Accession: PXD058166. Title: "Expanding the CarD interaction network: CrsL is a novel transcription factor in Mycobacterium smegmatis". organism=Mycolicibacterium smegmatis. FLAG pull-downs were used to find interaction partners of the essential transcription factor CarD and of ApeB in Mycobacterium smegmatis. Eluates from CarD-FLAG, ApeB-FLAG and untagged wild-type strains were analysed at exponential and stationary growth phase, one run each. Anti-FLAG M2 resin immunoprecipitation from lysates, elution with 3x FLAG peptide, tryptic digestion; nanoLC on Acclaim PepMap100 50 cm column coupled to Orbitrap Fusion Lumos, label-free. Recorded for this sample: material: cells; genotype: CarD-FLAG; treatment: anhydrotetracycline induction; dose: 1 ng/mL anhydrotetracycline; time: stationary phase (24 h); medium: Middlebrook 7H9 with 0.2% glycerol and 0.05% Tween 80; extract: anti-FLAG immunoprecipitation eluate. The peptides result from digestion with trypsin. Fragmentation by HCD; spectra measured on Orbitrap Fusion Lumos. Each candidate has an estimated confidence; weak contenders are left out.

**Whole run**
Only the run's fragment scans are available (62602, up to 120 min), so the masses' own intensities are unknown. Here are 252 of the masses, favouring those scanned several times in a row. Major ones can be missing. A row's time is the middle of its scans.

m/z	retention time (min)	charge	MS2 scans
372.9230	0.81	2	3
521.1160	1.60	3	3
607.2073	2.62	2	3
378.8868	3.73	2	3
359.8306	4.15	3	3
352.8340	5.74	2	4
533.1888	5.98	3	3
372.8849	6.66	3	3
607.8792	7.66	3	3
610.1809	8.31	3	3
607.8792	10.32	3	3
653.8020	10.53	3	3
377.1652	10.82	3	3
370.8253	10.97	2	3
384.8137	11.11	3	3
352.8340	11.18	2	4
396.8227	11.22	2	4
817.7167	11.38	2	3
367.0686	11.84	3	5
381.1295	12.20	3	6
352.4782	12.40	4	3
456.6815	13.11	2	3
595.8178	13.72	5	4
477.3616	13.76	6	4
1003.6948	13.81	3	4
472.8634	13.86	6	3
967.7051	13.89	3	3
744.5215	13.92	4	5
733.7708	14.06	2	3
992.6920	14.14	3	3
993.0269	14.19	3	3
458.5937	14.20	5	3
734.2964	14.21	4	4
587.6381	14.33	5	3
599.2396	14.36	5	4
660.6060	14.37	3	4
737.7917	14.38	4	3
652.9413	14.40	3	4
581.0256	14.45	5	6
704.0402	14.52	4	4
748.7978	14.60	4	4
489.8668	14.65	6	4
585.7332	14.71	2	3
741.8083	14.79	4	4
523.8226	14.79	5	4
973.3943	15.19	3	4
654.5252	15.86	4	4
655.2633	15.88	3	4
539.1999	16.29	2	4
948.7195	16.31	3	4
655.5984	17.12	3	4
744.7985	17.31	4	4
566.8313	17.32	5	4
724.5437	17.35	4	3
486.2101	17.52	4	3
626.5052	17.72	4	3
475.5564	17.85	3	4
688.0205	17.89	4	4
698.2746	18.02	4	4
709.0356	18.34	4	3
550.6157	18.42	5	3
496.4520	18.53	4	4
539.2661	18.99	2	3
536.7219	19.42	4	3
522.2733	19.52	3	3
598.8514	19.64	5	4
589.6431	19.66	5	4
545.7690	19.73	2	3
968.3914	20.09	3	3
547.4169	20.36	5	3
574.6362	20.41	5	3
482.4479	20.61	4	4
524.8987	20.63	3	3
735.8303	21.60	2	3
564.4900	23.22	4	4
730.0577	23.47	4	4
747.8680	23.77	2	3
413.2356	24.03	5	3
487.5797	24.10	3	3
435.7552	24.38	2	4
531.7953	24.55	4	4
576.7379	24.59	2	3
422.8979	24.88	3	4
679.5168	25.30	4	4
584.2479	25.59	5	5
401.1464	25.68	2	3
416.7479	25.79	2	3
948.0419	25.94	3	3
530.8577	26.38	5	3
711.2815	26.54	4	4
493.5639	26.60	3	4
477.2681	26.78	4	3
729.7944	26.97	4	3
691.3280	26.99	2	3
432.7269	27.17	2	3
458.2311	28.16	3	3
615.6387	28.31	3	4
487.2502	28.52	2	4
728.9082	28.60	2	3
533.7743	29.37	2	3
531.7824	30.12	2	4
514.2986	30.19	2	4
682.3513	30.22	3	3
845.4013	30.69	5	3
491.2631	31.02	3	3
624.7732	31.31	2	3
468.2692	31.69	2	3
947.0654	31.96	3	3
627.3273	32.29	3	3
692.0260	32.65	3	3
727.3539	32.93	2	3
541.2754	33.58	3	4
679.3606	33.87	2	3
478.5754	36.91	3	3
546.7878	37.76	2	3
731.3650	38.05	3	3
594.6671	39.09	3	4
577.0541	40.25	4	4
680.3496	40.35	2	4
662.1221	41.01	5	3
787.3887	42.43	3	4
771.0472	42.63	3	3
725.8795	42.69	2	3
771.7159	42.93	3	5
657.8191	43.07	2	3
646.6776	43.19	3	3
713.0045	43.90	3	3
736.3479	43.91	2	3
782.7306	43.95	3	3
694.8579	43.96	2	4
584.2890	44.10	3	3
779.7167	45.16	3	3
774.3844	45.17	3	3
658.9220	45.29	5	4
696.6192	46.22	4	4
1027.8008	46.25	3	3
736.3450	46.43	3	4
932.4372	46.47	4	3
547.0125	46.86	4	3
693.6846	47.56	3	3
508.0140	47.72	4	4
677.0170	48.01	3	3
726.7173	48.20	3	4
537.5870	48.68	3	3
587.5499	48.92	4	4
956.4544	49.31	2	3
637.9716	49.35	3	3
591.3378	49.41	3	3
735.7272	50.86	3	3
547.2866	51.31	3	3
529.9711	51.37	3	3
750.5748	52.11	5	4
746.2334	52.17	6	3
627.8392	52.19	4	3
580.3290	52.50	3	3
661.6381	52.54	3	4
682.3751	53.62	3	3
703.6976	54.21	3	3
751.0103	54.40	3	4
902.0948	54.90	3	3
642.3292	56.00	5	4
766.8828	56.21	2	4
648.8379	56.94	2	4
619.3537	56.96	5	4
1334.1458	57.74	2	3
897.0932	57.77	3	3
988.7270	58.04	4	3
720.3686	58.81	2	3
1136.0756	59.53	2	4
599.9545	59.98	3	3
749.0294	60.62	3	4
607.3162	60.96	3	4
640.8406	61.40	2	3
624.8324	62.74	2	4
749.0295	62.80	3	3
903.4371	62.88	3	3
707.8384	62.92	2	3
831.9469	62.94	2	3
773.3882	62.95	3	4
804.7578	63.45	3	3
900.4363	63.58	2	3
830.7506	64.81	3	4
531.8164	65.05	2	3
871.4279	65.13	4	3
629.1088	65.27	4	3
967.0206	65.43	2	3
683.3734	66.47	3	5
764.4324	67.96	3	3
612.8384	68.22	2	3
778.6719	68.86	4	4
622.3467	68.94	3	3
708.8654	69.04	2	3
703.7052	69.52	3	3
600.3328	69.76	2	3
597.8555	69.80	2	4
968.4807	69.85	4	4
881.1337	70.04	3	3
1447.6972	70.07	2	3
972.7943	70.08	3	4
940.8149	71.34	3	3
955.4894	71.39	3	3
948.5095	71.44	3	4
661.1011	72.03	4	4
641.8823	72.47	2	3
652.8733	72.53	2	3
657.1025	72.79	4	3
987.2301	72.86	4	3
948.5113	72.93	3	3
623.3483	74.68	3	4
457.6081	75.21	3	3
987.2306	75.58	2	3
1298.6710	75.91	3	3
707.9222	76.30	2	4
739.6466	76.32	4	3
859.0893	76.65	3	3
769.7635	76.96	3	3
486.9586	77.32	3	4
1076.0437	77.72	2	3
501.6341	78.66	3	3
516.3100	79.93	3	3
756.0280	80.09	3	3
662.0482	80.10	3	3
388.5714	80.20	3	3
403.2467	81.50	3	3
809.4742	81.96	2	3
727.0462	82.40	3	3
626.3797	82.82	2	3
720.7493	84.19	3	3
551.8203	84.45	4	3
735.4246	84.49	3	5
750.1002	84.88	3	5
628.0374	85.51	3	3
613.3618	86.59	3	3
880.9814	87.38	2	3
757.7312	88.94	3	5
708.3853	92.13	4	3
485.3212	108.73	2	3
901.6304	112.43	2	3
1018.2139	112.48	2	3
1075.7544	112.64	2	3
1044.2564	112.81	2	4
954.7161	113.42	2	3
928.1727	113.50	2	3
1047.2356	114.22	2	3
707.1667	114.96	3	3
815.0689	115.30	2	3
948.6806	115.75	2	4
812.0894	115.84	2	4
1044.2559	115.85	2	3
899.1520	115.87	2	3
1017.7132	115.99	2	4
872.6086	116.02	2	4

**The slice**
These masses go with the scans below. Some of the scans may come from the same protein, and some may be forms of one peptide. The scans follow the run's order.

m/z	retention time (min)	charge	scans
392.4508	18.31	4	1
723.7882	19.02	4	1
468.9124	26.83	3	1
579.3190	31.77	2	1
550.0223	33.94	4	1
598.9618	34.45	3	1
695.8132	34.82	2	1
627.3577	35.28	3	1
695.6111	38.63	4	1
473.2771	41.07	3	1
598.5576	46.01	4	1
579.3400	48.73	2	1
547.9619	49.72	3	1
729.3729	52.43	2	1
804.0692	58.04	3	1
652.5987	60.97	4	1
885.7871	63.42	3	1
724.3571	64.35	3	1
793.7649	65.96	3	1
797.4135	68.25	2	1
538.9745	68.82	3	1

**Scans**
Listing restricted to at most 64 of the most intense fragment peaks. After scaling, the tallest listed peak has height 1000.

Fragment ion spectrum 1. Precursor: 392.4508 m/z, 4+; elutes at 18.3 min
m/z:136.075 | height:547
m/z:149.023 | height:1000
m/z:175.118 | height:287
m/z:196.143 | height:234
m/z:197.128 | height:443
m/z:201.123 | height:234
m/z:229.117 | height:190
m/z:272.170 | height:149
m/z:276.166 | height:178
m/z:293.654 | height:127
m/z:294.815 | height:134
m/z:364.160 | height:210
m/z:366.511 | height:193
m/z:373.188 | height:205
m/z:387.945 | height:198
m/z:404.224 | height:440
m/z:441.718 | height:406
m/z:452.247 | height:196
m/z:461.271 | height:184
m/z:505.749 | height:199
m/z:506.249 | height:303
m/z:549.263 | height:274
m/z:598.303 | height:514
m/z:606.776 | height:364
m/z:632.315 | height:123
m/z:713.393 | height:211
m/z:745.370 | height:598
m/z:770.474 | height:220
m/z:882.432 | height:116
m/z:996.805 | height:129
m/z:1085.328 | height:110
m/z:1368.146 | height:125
Peak annotations:
* 175.12 = y1
* 201.12 = int LD-CO
* 229.12 = int LD
* 276.17 = y2
* 294.82 = y7^3
* 366.51 = y10^3
* 373.19 = y6^2
* 387.95 = parent-H2O^4
* 404.22 = y3
* 441.72 = y7^2
* 452.25 = b4-H2O
* 505.75 = y9^2
* 549.26 = y10^2
* 598.30 = y5
* 606.78 = y11^2
* 745.37 = y6
* 882.43 = y7
Ranked matches:
  QLLDSGAHFGHQTR (99%)
Source protein: Small ribosomal subunit protein uS2 (rpsB, A0QVB8)

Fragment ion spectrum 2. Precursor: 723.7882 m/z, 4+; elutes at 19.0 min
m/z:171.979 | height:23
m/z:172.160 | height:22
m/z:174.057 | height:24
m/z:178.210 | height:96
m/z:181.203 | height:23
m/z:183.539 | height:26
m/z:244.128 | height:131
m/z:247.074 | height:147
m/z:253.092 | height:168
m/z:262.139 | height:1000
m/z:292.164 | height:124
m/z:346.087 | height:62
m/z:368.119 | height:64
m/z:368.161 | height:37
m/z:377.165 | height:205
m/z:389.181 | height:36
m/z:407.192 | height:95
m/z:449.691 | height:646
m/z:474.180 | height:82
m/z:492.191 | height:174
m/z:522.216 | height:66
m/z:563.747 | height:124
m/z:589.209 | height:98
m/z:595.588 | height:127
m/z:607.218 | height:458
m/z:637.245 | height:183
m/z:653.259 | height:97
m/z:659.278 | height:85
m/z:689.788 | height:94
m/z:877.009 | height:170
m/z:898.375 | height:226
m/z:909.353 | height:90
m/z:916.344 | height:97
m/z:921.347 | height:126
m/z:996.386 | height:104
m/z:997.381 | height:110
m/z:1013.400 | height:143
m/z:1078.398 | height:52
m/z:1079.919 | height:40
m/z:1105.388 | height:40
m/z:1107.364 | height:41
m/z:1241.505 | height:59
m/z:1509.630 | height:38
Peak annotations: -
Ranked matches: unidentified

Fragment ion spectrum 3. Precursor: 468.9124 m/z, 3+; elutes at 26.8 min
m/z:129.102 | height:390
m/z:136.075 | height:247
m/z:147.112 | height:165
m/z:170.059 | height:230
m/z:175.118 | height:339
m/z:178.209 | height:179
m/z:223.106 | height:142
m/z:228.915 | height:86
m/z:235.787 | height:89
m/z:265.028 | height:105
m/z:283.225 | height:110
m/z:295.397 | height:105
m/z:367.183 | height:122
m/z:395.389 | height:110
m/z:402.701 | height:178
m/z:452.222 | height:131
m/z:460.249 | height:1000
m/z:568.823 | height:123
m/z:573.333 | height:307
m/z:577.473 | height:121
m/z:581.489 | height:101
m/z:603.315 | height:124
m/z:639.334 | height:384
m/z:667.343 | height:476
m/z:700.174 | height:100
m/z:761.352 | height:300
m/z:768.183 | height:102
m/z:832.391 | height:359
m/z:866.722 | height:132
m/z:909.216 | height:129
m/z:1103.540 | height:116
Peak annotations:
* 175.12 = y1
* 460.25 = y4
* 573.33 = y5
* 603.32 = y10^2
* 667.34 = y12^2
* 761.35 = b7
* 832.39 = b8
Ranked matches:
  AGAEREFALGVER (99%)
Source protein: O-ureido-D-serine cyclo-ligase (MSMEI_3028, I7G1A1)

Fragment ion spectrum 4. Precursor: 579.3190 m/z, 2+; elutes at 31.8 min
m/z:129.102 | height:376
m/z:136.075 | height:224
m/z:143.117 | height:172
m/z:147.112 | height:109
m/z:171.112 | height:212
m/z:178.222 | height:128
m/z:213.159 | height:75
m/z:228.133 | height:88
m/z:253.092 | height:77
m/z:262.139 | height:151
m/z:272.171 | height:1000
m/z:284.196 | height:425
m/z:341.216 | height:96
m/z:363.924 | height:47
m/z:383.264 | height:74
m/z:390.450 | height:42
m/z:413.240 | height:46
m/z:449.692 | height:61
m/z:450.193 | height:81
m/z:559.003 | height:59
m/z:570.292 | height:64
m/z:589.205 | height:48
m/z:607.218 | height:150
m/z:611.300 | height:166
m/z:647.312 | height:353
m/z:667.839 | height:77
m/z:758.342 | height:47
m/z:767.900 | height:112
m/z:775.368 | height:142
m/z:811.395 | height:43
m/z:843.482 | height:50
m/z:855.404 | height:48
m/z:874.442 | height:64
Peak annotations:
* 136.08 = Y immonium
* 143.12 = a2
* 171.11 = b2
* 213.16 = int VL
* 228.13 = int VQ
* 272.17 = y2
* 284.20 = b3
* 341.22 = int LVQ
* 383.26 = b4
* 647.31 = y5
* 758.34 = y6-NH3
* 775.37 = y6
* 874.44 = y7
Ranked matches:
  AVLVQPYDPR (99%)
Source protein: O-ureido-D-serine cyclo-ligase (MSMEI_3028, I7G1A1)

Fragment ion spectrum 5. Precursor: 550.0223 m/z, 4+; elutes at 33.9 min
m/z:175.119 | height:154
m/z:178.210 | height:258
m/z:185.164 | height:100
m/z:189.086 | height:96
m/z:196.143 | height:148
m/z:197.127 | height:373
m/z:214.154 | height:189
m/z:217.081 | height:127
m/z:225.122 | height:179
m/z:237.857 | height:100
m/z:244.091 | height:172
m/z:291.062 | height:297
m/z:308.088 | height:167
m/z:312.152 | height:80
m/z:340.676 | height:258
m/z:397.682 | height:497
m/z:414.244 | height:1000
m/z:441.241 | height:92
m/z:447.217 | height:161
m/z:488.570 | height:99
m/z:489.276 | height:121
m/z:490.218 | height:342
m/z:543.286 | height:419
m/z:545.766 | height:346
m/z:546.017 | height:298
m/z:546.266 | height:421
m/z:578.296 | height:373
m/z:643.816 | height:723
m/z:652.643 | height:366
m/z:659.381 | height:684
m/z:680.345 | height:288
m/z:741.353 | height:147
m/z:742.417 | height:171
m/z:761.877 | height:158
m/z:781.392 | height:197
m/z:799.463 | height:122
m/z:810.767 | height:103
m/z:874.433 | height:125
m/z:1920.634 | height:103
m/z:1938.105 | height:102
Peak annotations:
* 175.12 = y1
* 189.09 = int ST
* 214.15 = a2
* 225.12 = b2-NH3
* 312.15 = b3-NH3
* 340.68 = y6^2
* 397.68 = b7-H2O^2
* 414.24 = y4
* 447.22 = b8-H2O^2
* 543.29 = y5
* 545.77 = parent-NH3^4
* 546.02 = parent-NH3^4 13C
* 546.27 = y15^3
* 578.30 = y11^2
* 643.82 = y12^2
* 652.64 = y18^3
* 680.35 = y6
* 761.88 = y14^2
* 781.39 = y7
Ranked matches:
  QLSTMNHVMFGGLTHEPAAR (99%)
Source protein: Adenosylmethionine-8-amino-7-oxononanoate aminotransferase (bioA, I7FDI4)

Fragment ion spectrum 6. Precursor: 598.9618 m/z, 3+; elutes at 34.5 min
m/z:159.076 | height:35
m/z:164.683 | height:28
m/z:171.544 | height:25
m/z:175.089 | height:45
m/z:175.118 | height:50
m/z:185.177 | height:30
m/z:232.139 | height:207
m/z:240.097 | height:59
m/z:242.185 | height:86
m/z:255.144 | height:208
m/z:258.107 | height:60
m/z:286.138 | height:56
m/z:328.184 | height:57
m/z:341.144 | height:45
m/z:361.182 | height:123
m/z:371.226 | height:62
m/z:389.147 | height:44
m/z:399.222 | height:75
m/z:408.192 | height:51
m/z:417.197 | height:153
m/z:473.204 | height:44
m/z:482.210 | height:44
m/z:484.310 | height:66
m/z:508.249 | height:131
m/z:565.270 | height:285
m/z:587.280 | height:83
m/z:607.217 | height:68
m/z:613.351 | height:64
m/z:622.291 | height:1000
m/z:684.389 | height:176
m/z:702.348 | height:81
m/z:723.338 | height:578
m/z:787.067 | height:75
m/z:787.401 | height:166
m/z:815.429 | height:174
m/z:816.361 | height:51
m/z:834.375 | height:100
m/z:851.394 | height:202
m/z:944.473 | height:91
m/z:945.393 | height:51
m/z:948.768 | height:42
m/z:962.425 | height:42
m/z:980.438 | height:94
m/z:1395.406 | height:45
Peak annotations:
* 159.08 = int TG
* 175.12 = y1
* 232.14 = y2
* 240.10 = int EQ-H2O
* 242.19 = b2
* 258.11 = int EQ
* 361.18 = y3
* 371.23 = b3
* 389.15 = int MEQ
* 417.20 = y8-H2O^2
* 482.21 = y9-NH3^2
* 484.31 = b4
* 508.25 = y4
* 565.27 = y5
* 613.35 = b5
* 622.29 = y6
* 684.39 = b6
* 723.34 = y7
* 815.43 = b7
* 834.38 = y8-NH3
* 851.39 = y8
* 944.47 = b8
* 962.43 = y9-H2O
* 980.44 = y9
Ranked matches:
  LKELEAMEQTGGFEGR (99%)
Source protein: Small ribosomal subunit protein uS2 (rpsB, A0QVB8)

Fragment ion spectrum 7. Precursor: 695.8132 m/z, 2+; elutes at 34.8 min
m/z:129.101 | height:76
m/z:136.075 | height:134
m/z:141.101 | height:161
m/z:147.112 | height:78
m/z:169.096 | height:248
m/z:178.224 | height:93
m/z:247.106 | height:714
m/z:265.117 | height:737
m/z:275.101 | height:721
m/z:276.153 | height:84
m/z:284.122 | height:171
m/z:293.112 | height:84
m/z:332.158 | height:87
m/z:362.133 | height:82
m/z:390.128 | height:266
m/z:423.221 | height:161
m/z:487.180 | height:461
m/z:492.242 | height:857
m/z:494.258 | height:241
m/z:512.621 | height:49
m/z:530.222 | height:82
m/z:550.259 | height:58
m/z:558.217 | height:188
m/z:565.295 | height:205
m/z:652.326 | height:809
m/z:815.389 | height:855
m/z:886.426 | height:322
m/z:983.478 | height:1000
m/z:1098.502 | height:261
Peak annotations:
* 129.10 = y1-H2O
* 136.08 = Y immonium
* 141.10 = int PA-CO
* 147.11 = y1
* 169.10 = int PA
* 265.12 = a2
* 275.10 = b2-H2O
* 276.15 = y2
* 284.12 = int DPA
* 293.11 = b2
* 332.16 = int PAY
* 390.13 = b3-H2O
* 423.22 = y3
* 487.18 = b4-H2O
* 492.24 = y9^2
* 494.26 = y4
* 558.22 = b5-H2O
* 565.30 = y5
* 652.33 = y6
* 815.39 = y7
* 886.43 = y8
* 983.48 = y9
* 1098.50 = y10
Ranked matches:
  EYDPAYSAAFEK (99%)
Source protein: Adenosylmethionine-8-amino-7-oxononanoate aminotransferase (bioA, I7FDI4)

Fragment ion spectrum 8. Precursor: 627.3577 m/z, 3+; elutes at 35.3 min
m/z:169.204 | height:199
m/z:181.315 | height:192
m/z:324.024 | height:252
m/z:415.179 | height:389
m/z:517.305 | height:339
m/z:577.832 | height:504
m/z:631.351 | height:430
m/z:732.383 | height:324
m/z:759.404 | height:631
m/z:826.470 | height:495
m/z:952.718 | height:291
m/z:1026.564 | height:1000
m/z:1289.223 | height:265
Peak annotations:
* 415.18 = b4
* 577.83 = y13^2
* 631.35 = y7
* 759.40 = y9
* 826.47 = y18^2
* 1026.56 = y12
Ranked matches:
  LDGEIVVKPAVGAGSAGALR (90%)
Source protein: O-ureido-D-serine cyclo-ligase (MSMEI_3028, I7G1A1)

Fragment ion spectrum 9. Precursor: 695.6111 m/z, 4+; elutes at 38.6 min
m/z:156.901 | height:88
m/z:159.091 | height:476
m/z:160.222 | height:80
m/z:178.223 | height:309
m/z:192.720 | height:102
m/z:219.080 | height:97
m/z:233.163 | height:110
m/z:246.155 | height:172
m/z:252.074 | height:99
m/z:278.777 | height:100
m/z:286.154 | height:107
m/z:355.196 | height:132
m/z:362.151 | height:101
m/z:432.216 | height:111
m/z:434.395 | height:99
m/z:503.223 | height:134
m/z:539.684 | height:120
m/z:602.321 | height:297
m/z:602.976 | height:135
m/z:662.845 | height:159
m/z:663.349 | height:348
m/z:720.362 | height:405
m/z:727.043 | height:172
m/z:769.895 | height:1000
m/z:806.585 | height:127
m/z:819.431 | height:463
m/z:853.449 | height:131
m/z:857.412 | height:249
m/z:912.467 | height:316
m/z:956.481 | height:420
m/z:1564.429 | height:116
Peak annotations:
* 159.09 = W immonium
* 219.08 = a2
* 246.16 = y2
* 286.15 = int VW
* 355.20 = int VPSA
* 432.22 = y4
* 503.22 = b4
* 602.32 = y6
* 662.85 = y12^2
* 720.36 = y13^2
* 769.90 = y14^2
* 819.43 = y15^2
* 857.41 = b8
* 912.47 = y16^2
* 956.48 = b9
Ranked matches:
  DMQKVPSAVWVVDTNKEHIAVGEAR (90%)
Source protein: Small ribosomal subunit protein uS2 (rpsB, A0QVB8)

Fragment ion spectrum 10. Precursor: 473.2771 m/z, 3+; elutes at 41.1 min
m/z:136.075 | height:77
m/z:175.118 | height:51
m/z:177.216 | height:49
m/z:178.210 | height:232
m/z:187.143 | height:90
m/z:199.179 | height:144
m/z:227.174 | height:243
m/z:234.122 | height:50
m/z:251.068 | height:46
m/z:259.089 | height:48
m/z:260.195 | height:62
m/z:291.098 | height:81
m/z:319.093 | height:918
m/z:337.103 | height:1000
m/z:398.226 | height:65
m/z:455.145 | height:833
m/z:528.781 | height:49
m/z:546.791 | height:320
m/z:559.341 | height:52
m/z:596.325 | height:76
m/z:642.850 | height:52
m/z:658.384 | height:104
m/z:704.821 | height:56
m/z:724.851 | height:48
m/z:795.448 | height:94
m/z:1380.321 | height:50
Peak annotations:
* 175.12 = y1
* 199.18 = a2
* 227.17 = b2
* 398.23 = y7^2
* 546.79 = y10^2
* 596.33 = y11^2
* 658.38 = y6
* 795.45 = y7
Ranked matches:
  LLVPEAHLDAALR (90%)
Source protein: Nuclease (MSMEI_0363, I7G300)

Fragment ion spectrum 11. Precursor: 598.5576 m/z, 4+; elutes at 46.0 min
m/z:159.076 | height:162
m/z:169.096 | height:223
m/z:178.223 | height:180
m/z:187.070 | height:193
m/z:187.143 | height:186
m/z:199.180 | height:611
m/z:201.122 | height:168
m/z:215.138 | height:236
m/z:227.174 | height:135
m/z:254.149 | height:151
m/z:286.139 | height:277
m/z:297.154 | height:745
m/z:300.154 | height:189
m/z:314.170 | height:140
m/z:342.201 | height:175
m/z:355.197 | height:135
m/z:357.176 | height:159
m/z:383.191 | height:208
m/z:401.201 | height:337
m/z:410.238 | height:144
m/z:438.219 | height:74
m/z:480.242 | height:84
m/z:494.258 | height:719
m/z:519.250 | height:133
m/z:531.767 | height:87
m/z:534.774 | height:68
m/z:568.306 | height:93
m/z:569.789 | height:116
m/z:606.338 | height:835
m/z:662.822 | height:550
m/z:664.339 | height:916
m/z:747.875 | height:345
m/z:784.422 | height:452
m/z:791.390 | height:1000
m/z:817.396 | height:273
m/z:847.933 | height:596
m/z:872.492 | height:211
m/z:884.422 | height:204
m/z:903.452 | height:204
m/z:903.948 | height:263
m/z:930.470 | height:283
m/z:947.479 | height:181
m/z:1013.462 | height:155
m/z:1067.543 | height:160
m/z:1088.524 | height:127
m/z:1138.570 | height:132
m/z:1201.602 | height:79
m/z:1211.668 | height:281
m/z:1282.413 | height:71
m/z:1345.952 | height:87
Peak annotations:
* 159.08 = a2
* 169.10 = int PA
* 187.07 = b2
* 187.14 = int LT-CO
* 201.12 = int IS
* 215.14 = int LT
* 286.14 = int AVD
* 297.15 = int PAQ
* 300.15 = b3
* 357.18 = int AVDA
* 383.19 = b4-H2O
* 401.20 = b4
* 410.24 = int PAQI
* 480.24 = b5-H2O
* 494.26 = y4
* 568.31 = int PAQISA
* 569.79 = y9^2
* 662.82 = y11^2
* 664.34 = y18^3
* 747.88 = y13^2
* 791.39 = y14^2
* 817.40 = y6
* 847.93 = y15^2
* 903.45 = y16-NH3^2
* 903.95 = y16-NH3^2 13C
* 930.47 = y7
* 947.48 = y17^2
* 1067.54 = y8
* 1138.57 = y9
Ranked matches:
  ADLTPAQISAVDAAHIWHPYSK (99%)
Source protein: Adenosylmethionine-8-amino-7-oxononanoate aminotransferase (bioA, I7FDI4)
Probably mixed in: ALEFAFDAASR [z=2] - b3 314.17, y5 519.25, y8 884.42, y9 1013.46

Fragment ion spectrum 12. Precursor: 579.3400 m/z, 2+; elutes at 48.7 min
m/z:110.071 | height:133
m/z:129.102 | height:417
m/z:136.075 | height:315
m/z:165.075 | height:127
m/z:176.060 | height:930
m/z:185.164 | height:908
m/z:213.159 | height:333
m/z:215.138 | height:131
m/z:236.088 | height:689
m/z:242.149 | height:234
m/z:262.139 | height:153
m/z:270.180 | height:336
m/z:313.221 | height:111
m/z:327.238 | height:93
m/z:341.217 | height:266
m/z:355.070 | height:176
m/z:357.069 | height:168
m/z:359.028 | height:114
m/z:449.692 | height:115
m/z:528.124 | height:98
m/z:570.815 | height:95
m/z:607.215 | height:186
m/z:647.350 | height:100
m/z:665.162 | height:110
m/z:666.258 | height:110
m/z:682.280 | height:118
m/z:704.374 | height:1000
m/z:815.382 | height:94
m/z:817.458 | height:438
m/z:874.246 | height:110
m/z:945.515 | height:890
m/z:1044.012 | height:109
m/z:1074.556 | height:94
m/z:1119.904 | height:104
Peak annotations:
* 185.16 = a2
* 213.16 = b2
* 242.15 = int LGA
* 270.18 = b3
* 313.22 = a4
* 341.22 = b4
* 647.35 = y5
* 704.37 = y6
* 817.46 = y7
* 945.52 = y9
Ranked matches:
  VLGAIGVIEMR (99%)
Source protein: Adenosylmethionine-8-amino-7-oxononanoate aminotransferase (bioA, I7FDI4)

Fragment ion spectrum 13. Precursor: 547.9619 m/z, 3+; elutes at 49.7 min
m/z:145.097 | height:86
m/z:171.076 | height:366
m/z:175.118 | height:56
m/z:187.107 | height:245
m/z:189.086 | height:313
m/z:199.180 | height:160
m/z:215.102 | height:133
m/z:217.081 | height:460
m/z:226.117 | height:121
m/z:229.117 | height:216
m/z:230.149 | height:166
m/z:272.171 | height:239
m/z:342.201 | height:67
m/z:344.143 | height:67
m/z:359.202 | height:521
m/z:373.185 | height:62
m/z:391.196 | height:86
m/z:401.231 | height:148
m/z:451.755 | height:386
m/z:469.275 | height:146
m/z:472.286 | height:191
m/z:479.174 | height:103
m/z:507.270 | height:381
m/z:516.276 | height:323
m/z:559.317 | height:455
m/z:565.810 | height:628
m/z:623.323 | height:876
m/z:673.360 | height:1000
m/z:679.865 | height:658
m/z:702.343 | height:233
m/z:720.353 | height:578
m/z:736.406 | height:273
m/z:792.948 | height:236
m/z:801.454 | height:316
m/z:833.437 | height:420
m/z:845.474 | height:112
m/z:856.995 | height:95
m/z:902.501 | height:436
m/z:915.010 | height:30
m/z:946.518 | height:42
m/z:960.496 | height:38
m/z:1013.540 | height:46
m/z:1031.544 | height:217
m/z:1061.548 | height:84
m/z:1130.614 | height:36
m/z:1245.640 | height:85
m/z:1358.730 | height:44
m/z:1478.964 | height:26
Peak annotations: -
Ranked matches: not identified
Some peaks fit a peptide that may have been co-isolated: TDFDKLIIDVETKNSISPR [z=4] - y1 175.12, b2 217.08, y2 272.17, y3 359.20, y4 472.29, b4 479.17, y5 559.32, y6 673.36, b6 720.35, y7 801.45, b7 833.44, y8 902.50, b8 946.52, y9 1031.54, b9 1061.55, y10 1130.61, y11 1245.64, y12 1358.73

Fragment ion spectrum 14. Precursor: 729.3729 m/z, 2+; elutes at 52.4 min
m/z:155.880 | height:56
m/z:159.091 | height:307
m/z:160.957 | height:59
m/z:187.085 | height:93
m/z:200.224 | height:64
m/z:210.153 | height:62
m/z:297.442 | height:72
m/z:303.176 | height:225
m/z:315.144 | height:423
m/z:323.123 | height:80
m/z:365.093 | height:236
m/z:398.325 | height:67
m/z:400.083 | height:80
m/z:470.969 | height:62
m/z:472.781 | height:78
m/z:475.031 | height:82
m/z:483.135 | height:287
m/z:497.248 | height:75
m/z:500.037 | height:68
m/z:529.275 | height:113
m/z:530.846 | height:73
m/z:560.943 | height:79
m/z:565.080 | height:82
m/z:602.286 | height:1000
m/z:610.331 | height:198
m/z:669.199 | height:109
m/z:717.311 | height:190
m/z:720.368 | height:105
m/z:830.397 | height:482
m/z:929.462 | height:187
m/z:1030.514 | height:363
Peak annotations:
* 159.09 = W immonium
* 303.18 = y3
* 315.14 = b3
* 529.28 = b5
* 602.29 = y6
* 610.33 = b6-H2O
* 717.31 = y7
* 720.37 = parent-H2O^2
* 830.40 = y8
* 929.46 = y9
* 1030.51 = y10
Ranked matches:
  GAWLTVIDPSDGAR (99%)
Source protein: Adenosylmethionine-8-amino-7-oxononanoate aminotransferase (bioA, I7FDI4)

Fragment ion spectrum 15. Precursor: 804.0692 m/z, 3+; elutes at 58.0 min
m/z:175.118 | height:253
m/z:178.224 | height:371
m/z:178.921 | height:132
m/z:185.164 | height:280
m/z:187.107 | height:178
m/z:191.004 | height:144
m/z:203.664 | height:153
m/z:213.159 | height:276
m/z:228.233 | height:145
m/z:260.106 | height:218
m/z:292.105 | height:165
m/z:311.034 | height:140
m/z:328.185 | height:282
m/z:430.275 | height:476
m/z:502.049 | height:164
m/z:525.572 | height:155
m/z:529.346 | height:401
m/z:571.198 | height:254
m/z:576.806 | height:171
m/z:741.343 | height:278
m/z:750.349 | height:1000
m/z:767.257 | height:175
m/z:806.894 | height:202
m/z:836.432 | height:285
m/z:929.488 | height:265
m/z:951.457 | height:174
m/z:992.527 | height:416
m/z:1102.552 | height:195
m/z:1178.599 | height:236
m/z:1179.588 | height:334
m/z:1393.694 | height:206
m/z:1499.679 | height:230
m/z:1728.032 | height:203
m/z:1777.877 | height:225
Peak annotations:
* 175.12 = y1
* 430.28 = y4
* 529.35 = y5
* 571.20 = int PEGDGD
* 741.34 = y15-H2O^2
* 750.35 = y15^2
* 806.89 = y16^2
* 929.49 = y9
* 1499.68 = y15
Ranked matches:
  VVLASC[Carbamidomethyl]PALPEGDGDDDGLVAALR (90%)
Source protein: O-ureido-D-serine cyclo-ligase (MSMEI_3028, I7G1A1)

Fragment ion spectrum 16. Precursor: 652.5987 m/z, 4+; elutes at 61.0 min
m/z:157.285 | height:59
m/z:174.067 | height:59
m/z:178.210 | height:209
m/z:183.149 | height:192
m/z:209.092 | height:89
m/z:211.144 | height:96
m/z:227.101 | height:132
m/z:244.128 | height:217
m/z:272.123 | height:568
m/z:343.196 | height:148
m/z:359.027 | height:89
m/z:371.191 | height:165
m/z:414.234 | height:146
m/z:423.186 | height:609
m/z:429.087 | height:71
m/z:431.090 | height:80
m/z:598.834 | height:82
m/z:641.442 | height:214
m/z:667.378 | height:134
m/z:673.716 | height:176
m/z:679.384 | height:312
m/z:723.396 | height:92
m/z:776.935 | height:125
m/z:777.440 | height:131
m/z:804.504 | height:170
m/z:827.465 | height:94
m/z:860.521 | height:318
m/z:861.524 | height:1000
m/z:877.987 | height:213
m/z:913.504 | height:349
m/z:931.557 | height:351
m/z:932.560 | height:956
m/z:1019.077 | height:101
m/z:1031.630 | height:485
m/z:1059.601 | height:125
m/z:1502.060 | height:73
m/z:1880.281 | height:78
Peak annotations:
* 209.09 = b2-H2O
* 227.10 = b2
* 423.19 = b4-H2O
* 598.83 = y10^2
* 679.38 = y19^3
* 776.94 = y14^2
* 777.44 = y14^2 13C
* 827.47 = y15^2
* 877.99 = y16^2
* 913.50 = y17^2
* 1059.60 = y9
Ranked matches:
  EPVDMPLATTTALAHGVWLRPFGK (90%)
Source protein: Adenosylmethionine-8-amino-7-oxononanoate aminotransferase (bioA, I7FDI4)

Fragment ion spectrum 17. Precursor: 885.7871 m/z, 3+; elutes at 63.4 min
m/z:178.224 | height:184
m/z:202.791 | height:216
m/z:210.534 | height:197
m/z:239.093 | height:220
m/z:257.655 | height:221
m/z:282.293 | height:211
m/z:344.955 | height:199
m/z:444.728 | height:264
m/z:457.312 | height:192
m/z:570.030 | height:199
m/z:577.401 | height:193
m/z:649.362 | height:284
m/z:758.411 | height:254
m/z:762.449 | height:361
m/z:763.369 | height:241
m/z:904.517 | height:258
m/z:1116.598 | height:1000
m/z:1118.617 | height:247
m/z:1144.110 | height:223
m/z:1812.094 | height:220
Peak annotations:
* 649.36 = y5
* 762.45 = y6
* 904.52 = y8
* 1116.60 = y10
Ranked matches:
  WNDPAIAGLNEGTSLPDAAITPIYR (60%)
Source protein: Phosphate-binding protein (pstS, A0R4C3), if the peptide is right

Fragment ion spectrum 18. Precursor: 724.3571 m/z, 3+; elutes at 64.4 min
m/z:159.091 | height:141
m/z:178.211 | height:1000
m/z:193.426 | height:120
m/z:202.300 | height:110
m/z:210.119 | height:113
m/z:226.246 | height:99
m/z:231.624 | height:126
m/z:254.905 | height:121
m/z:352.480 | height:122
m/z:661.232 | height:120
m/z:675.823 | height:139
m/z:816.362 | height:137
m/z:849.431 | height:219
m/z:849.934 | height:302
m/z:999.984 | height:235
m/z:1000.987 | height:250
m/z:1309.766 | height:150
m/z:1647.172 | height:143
Peak annotations:
* 159.09 = W immonium
* 231.62 = y3^2
* 849.43 = y13^2
* 849.93 = y13^2 13C
* 999.98 = y15^2
Ranked matches:
  ATWDYTERLPEFLSWTR (60%)
Source protein: O-ureido-D-serine cyclo-ligase (MSMEI_3028, I7G1A1), if the peptide is right

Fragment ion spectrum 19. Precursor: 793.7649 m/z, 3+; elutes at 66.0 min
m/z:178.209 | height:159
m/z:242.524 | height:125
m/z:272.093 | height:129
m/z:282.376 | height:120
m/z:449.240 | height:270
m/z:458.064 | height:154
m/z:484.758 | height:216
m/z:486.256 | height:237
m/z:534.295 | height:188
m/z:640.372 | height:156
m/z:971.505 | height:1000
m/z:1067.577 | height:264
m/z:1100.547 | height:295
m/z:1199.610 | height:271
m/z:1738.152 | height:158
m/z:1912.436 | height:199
Peak annotations:
* 486.26 = y10^2
* 971.51 = y10
* 1067.58 = b12
* 1100.55 = y11
* 1199.61 = y12
Ranked matches:
  QLAANAGSLAAVIVEPVVQGAGGMR (60%)
Source protein: Adenosylmethionine-8-amino-7-oxononanoate aminotransferase (bioA, I7FDI4), if the peptide is right

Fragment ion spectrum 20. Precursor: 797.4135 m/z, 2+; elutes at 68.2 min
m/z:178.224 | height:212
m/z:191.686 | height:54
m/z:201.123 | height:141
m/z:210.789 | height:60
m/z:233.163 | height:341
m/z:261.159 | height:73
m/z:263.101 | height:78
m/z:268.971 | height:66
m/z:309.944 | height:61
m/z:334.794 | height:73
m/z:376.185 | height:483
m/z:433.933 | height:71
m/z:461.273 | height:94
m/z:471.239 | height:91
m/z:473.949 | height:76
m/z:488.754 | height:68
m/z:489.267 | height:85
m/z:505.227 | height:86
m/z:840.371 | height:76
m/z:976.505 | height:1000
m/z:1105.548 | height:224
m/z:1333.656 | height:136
Peak annotations:
* 233.16 = a2
* 261.16 = b2
* 263.10 = int FD
* 376.19 = b3
* 461.27 = a4
* 471.24 = int EDLL
* 488.75 = y8^2
* 489.27 = b4
* 505.23 = int FDIE
* 976.51 = y8
* 1105.55 = y9
* 1333.66 = y11
Ranked matches:
  LFDIEPEDLLYAR (90%)
Source protein: O-ureido-D-serine cyclo-ligase (MSMEI_3028, I7G1A1)

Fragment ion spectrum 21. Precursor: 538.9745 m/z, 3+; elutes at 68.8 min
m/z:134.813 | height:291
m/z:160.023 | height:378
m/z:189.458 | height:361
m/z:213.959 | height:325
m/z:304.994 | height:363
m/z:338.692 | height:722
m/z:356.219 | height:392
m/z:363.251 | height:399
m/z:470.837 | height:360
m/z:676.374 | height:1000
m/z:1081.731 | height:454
Peak annotations:
* 338.69 = y6^2
* 356.22 = b3
* 676.37 = y6
Ranked matches:
  LLELELVEPSLGFR (60%)
Source protein: O-ureido-D-serine cyclo-ligase (MSMEI_3028, I7G1A1), if the peptide is right

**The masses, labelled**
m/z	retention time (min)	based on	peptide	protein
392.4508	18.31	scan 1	QLLDSGAHFGHQTR	rpsB
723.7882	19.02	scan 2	no label	-
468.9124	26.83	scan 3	AGAEREFALGVER	O-ureido-D-serine cyclo-ligase (I7G1A1)
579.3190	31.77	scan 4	AVLVQPYDPR	O-ureido-D-serine cyclo-ligase (I7G1A1)
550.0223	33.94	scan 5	QLSTMNHVMFGGLTHEPAAR	bioA
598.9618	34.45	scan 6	LKELEAMEQTGGFEGR	rpsB
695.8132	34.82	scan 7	EYDPAYSAAFEK	bioA
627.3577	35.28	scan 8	LDGEIVVKPAVGAGSAGALR	O-ureido-D-serine cyclo-ligase (I7G1A1)
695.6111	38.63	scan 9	DMQKVPSAVWVVDTNKEHIAVGEAR	rpsB
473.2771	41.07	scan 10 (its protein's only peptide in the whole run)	LLVPEAHLDAALR	Nuclease (I7G300) (rests on one peptide)
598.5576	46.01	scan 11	ADLTPAQISAVDAAHIWHPYSK	bioA
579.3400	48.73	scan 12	VLGAIGVIEMR	bioA
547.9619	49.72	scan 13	no label	-
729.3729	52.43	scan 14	GAWLTVIDPSDGAR	bioA
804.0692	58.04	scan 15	VVLASC[Carbamidomethyl]PALPEGDGDDDGLVAALR	O-ureido-D-serine cyclo-ligase (I7G1A1)
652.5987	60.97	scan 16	EPVDMPLATTTALAHGVWLRPFGK	bioA
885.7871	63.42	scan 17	WNDPAIAGLNEGTSLPDAAITPIYR (uncertain)	pstS, if the peptide is right
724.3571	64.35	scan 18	ATWDYTERLPEFLSWTR (uncertain)	O-ureido-D-serine cyclo-ligase (I7G1A1), if the peptide is right
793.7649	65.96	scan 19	QLAANAGSLAAVIVEPVVQGAGGMR (uncertain)	bioA, if the peptide is right
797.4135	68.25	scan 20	LFDIEPEDLLYAR	O-ureido-D-serine cyclo-ligase (I7G1A1)
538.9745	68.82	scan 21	LLELELVEPSLGFR (uncertain)	O-ureido-D-serine cyclo-ligase (I7G1A1), if the peptide is right

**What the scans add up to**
- Scans 1, 6 and 9: 3 peptides of Small ribosomal subunit protein uS2 (rpsB, A0QVB8). These scans cover residues 8-21, 114-129 and 153-177 of its 277 residues.
- Scans 3, 4, 8, 15 and 20: 5 peptides of O-ureido-D-serine cyclo-ligase (MSMEI_3028, I7G1A1). These scans cover residues 13-36, 131-150, 170-179, 247-259 and 292-304 of its 319 residues. Scans 18 and 21 may belong here too.
- Scans 5, 7, 11, 12, 14 and 16: 6 peptides of Adenosylmethionine-8-amino-7-oxononanoate aminotransferase (bioA, I7FDI4). These scans cover residues 2-23, 39-52, 81-100, 192-203 and 368-402 of its 432 residues. Scan 19 may belong here too.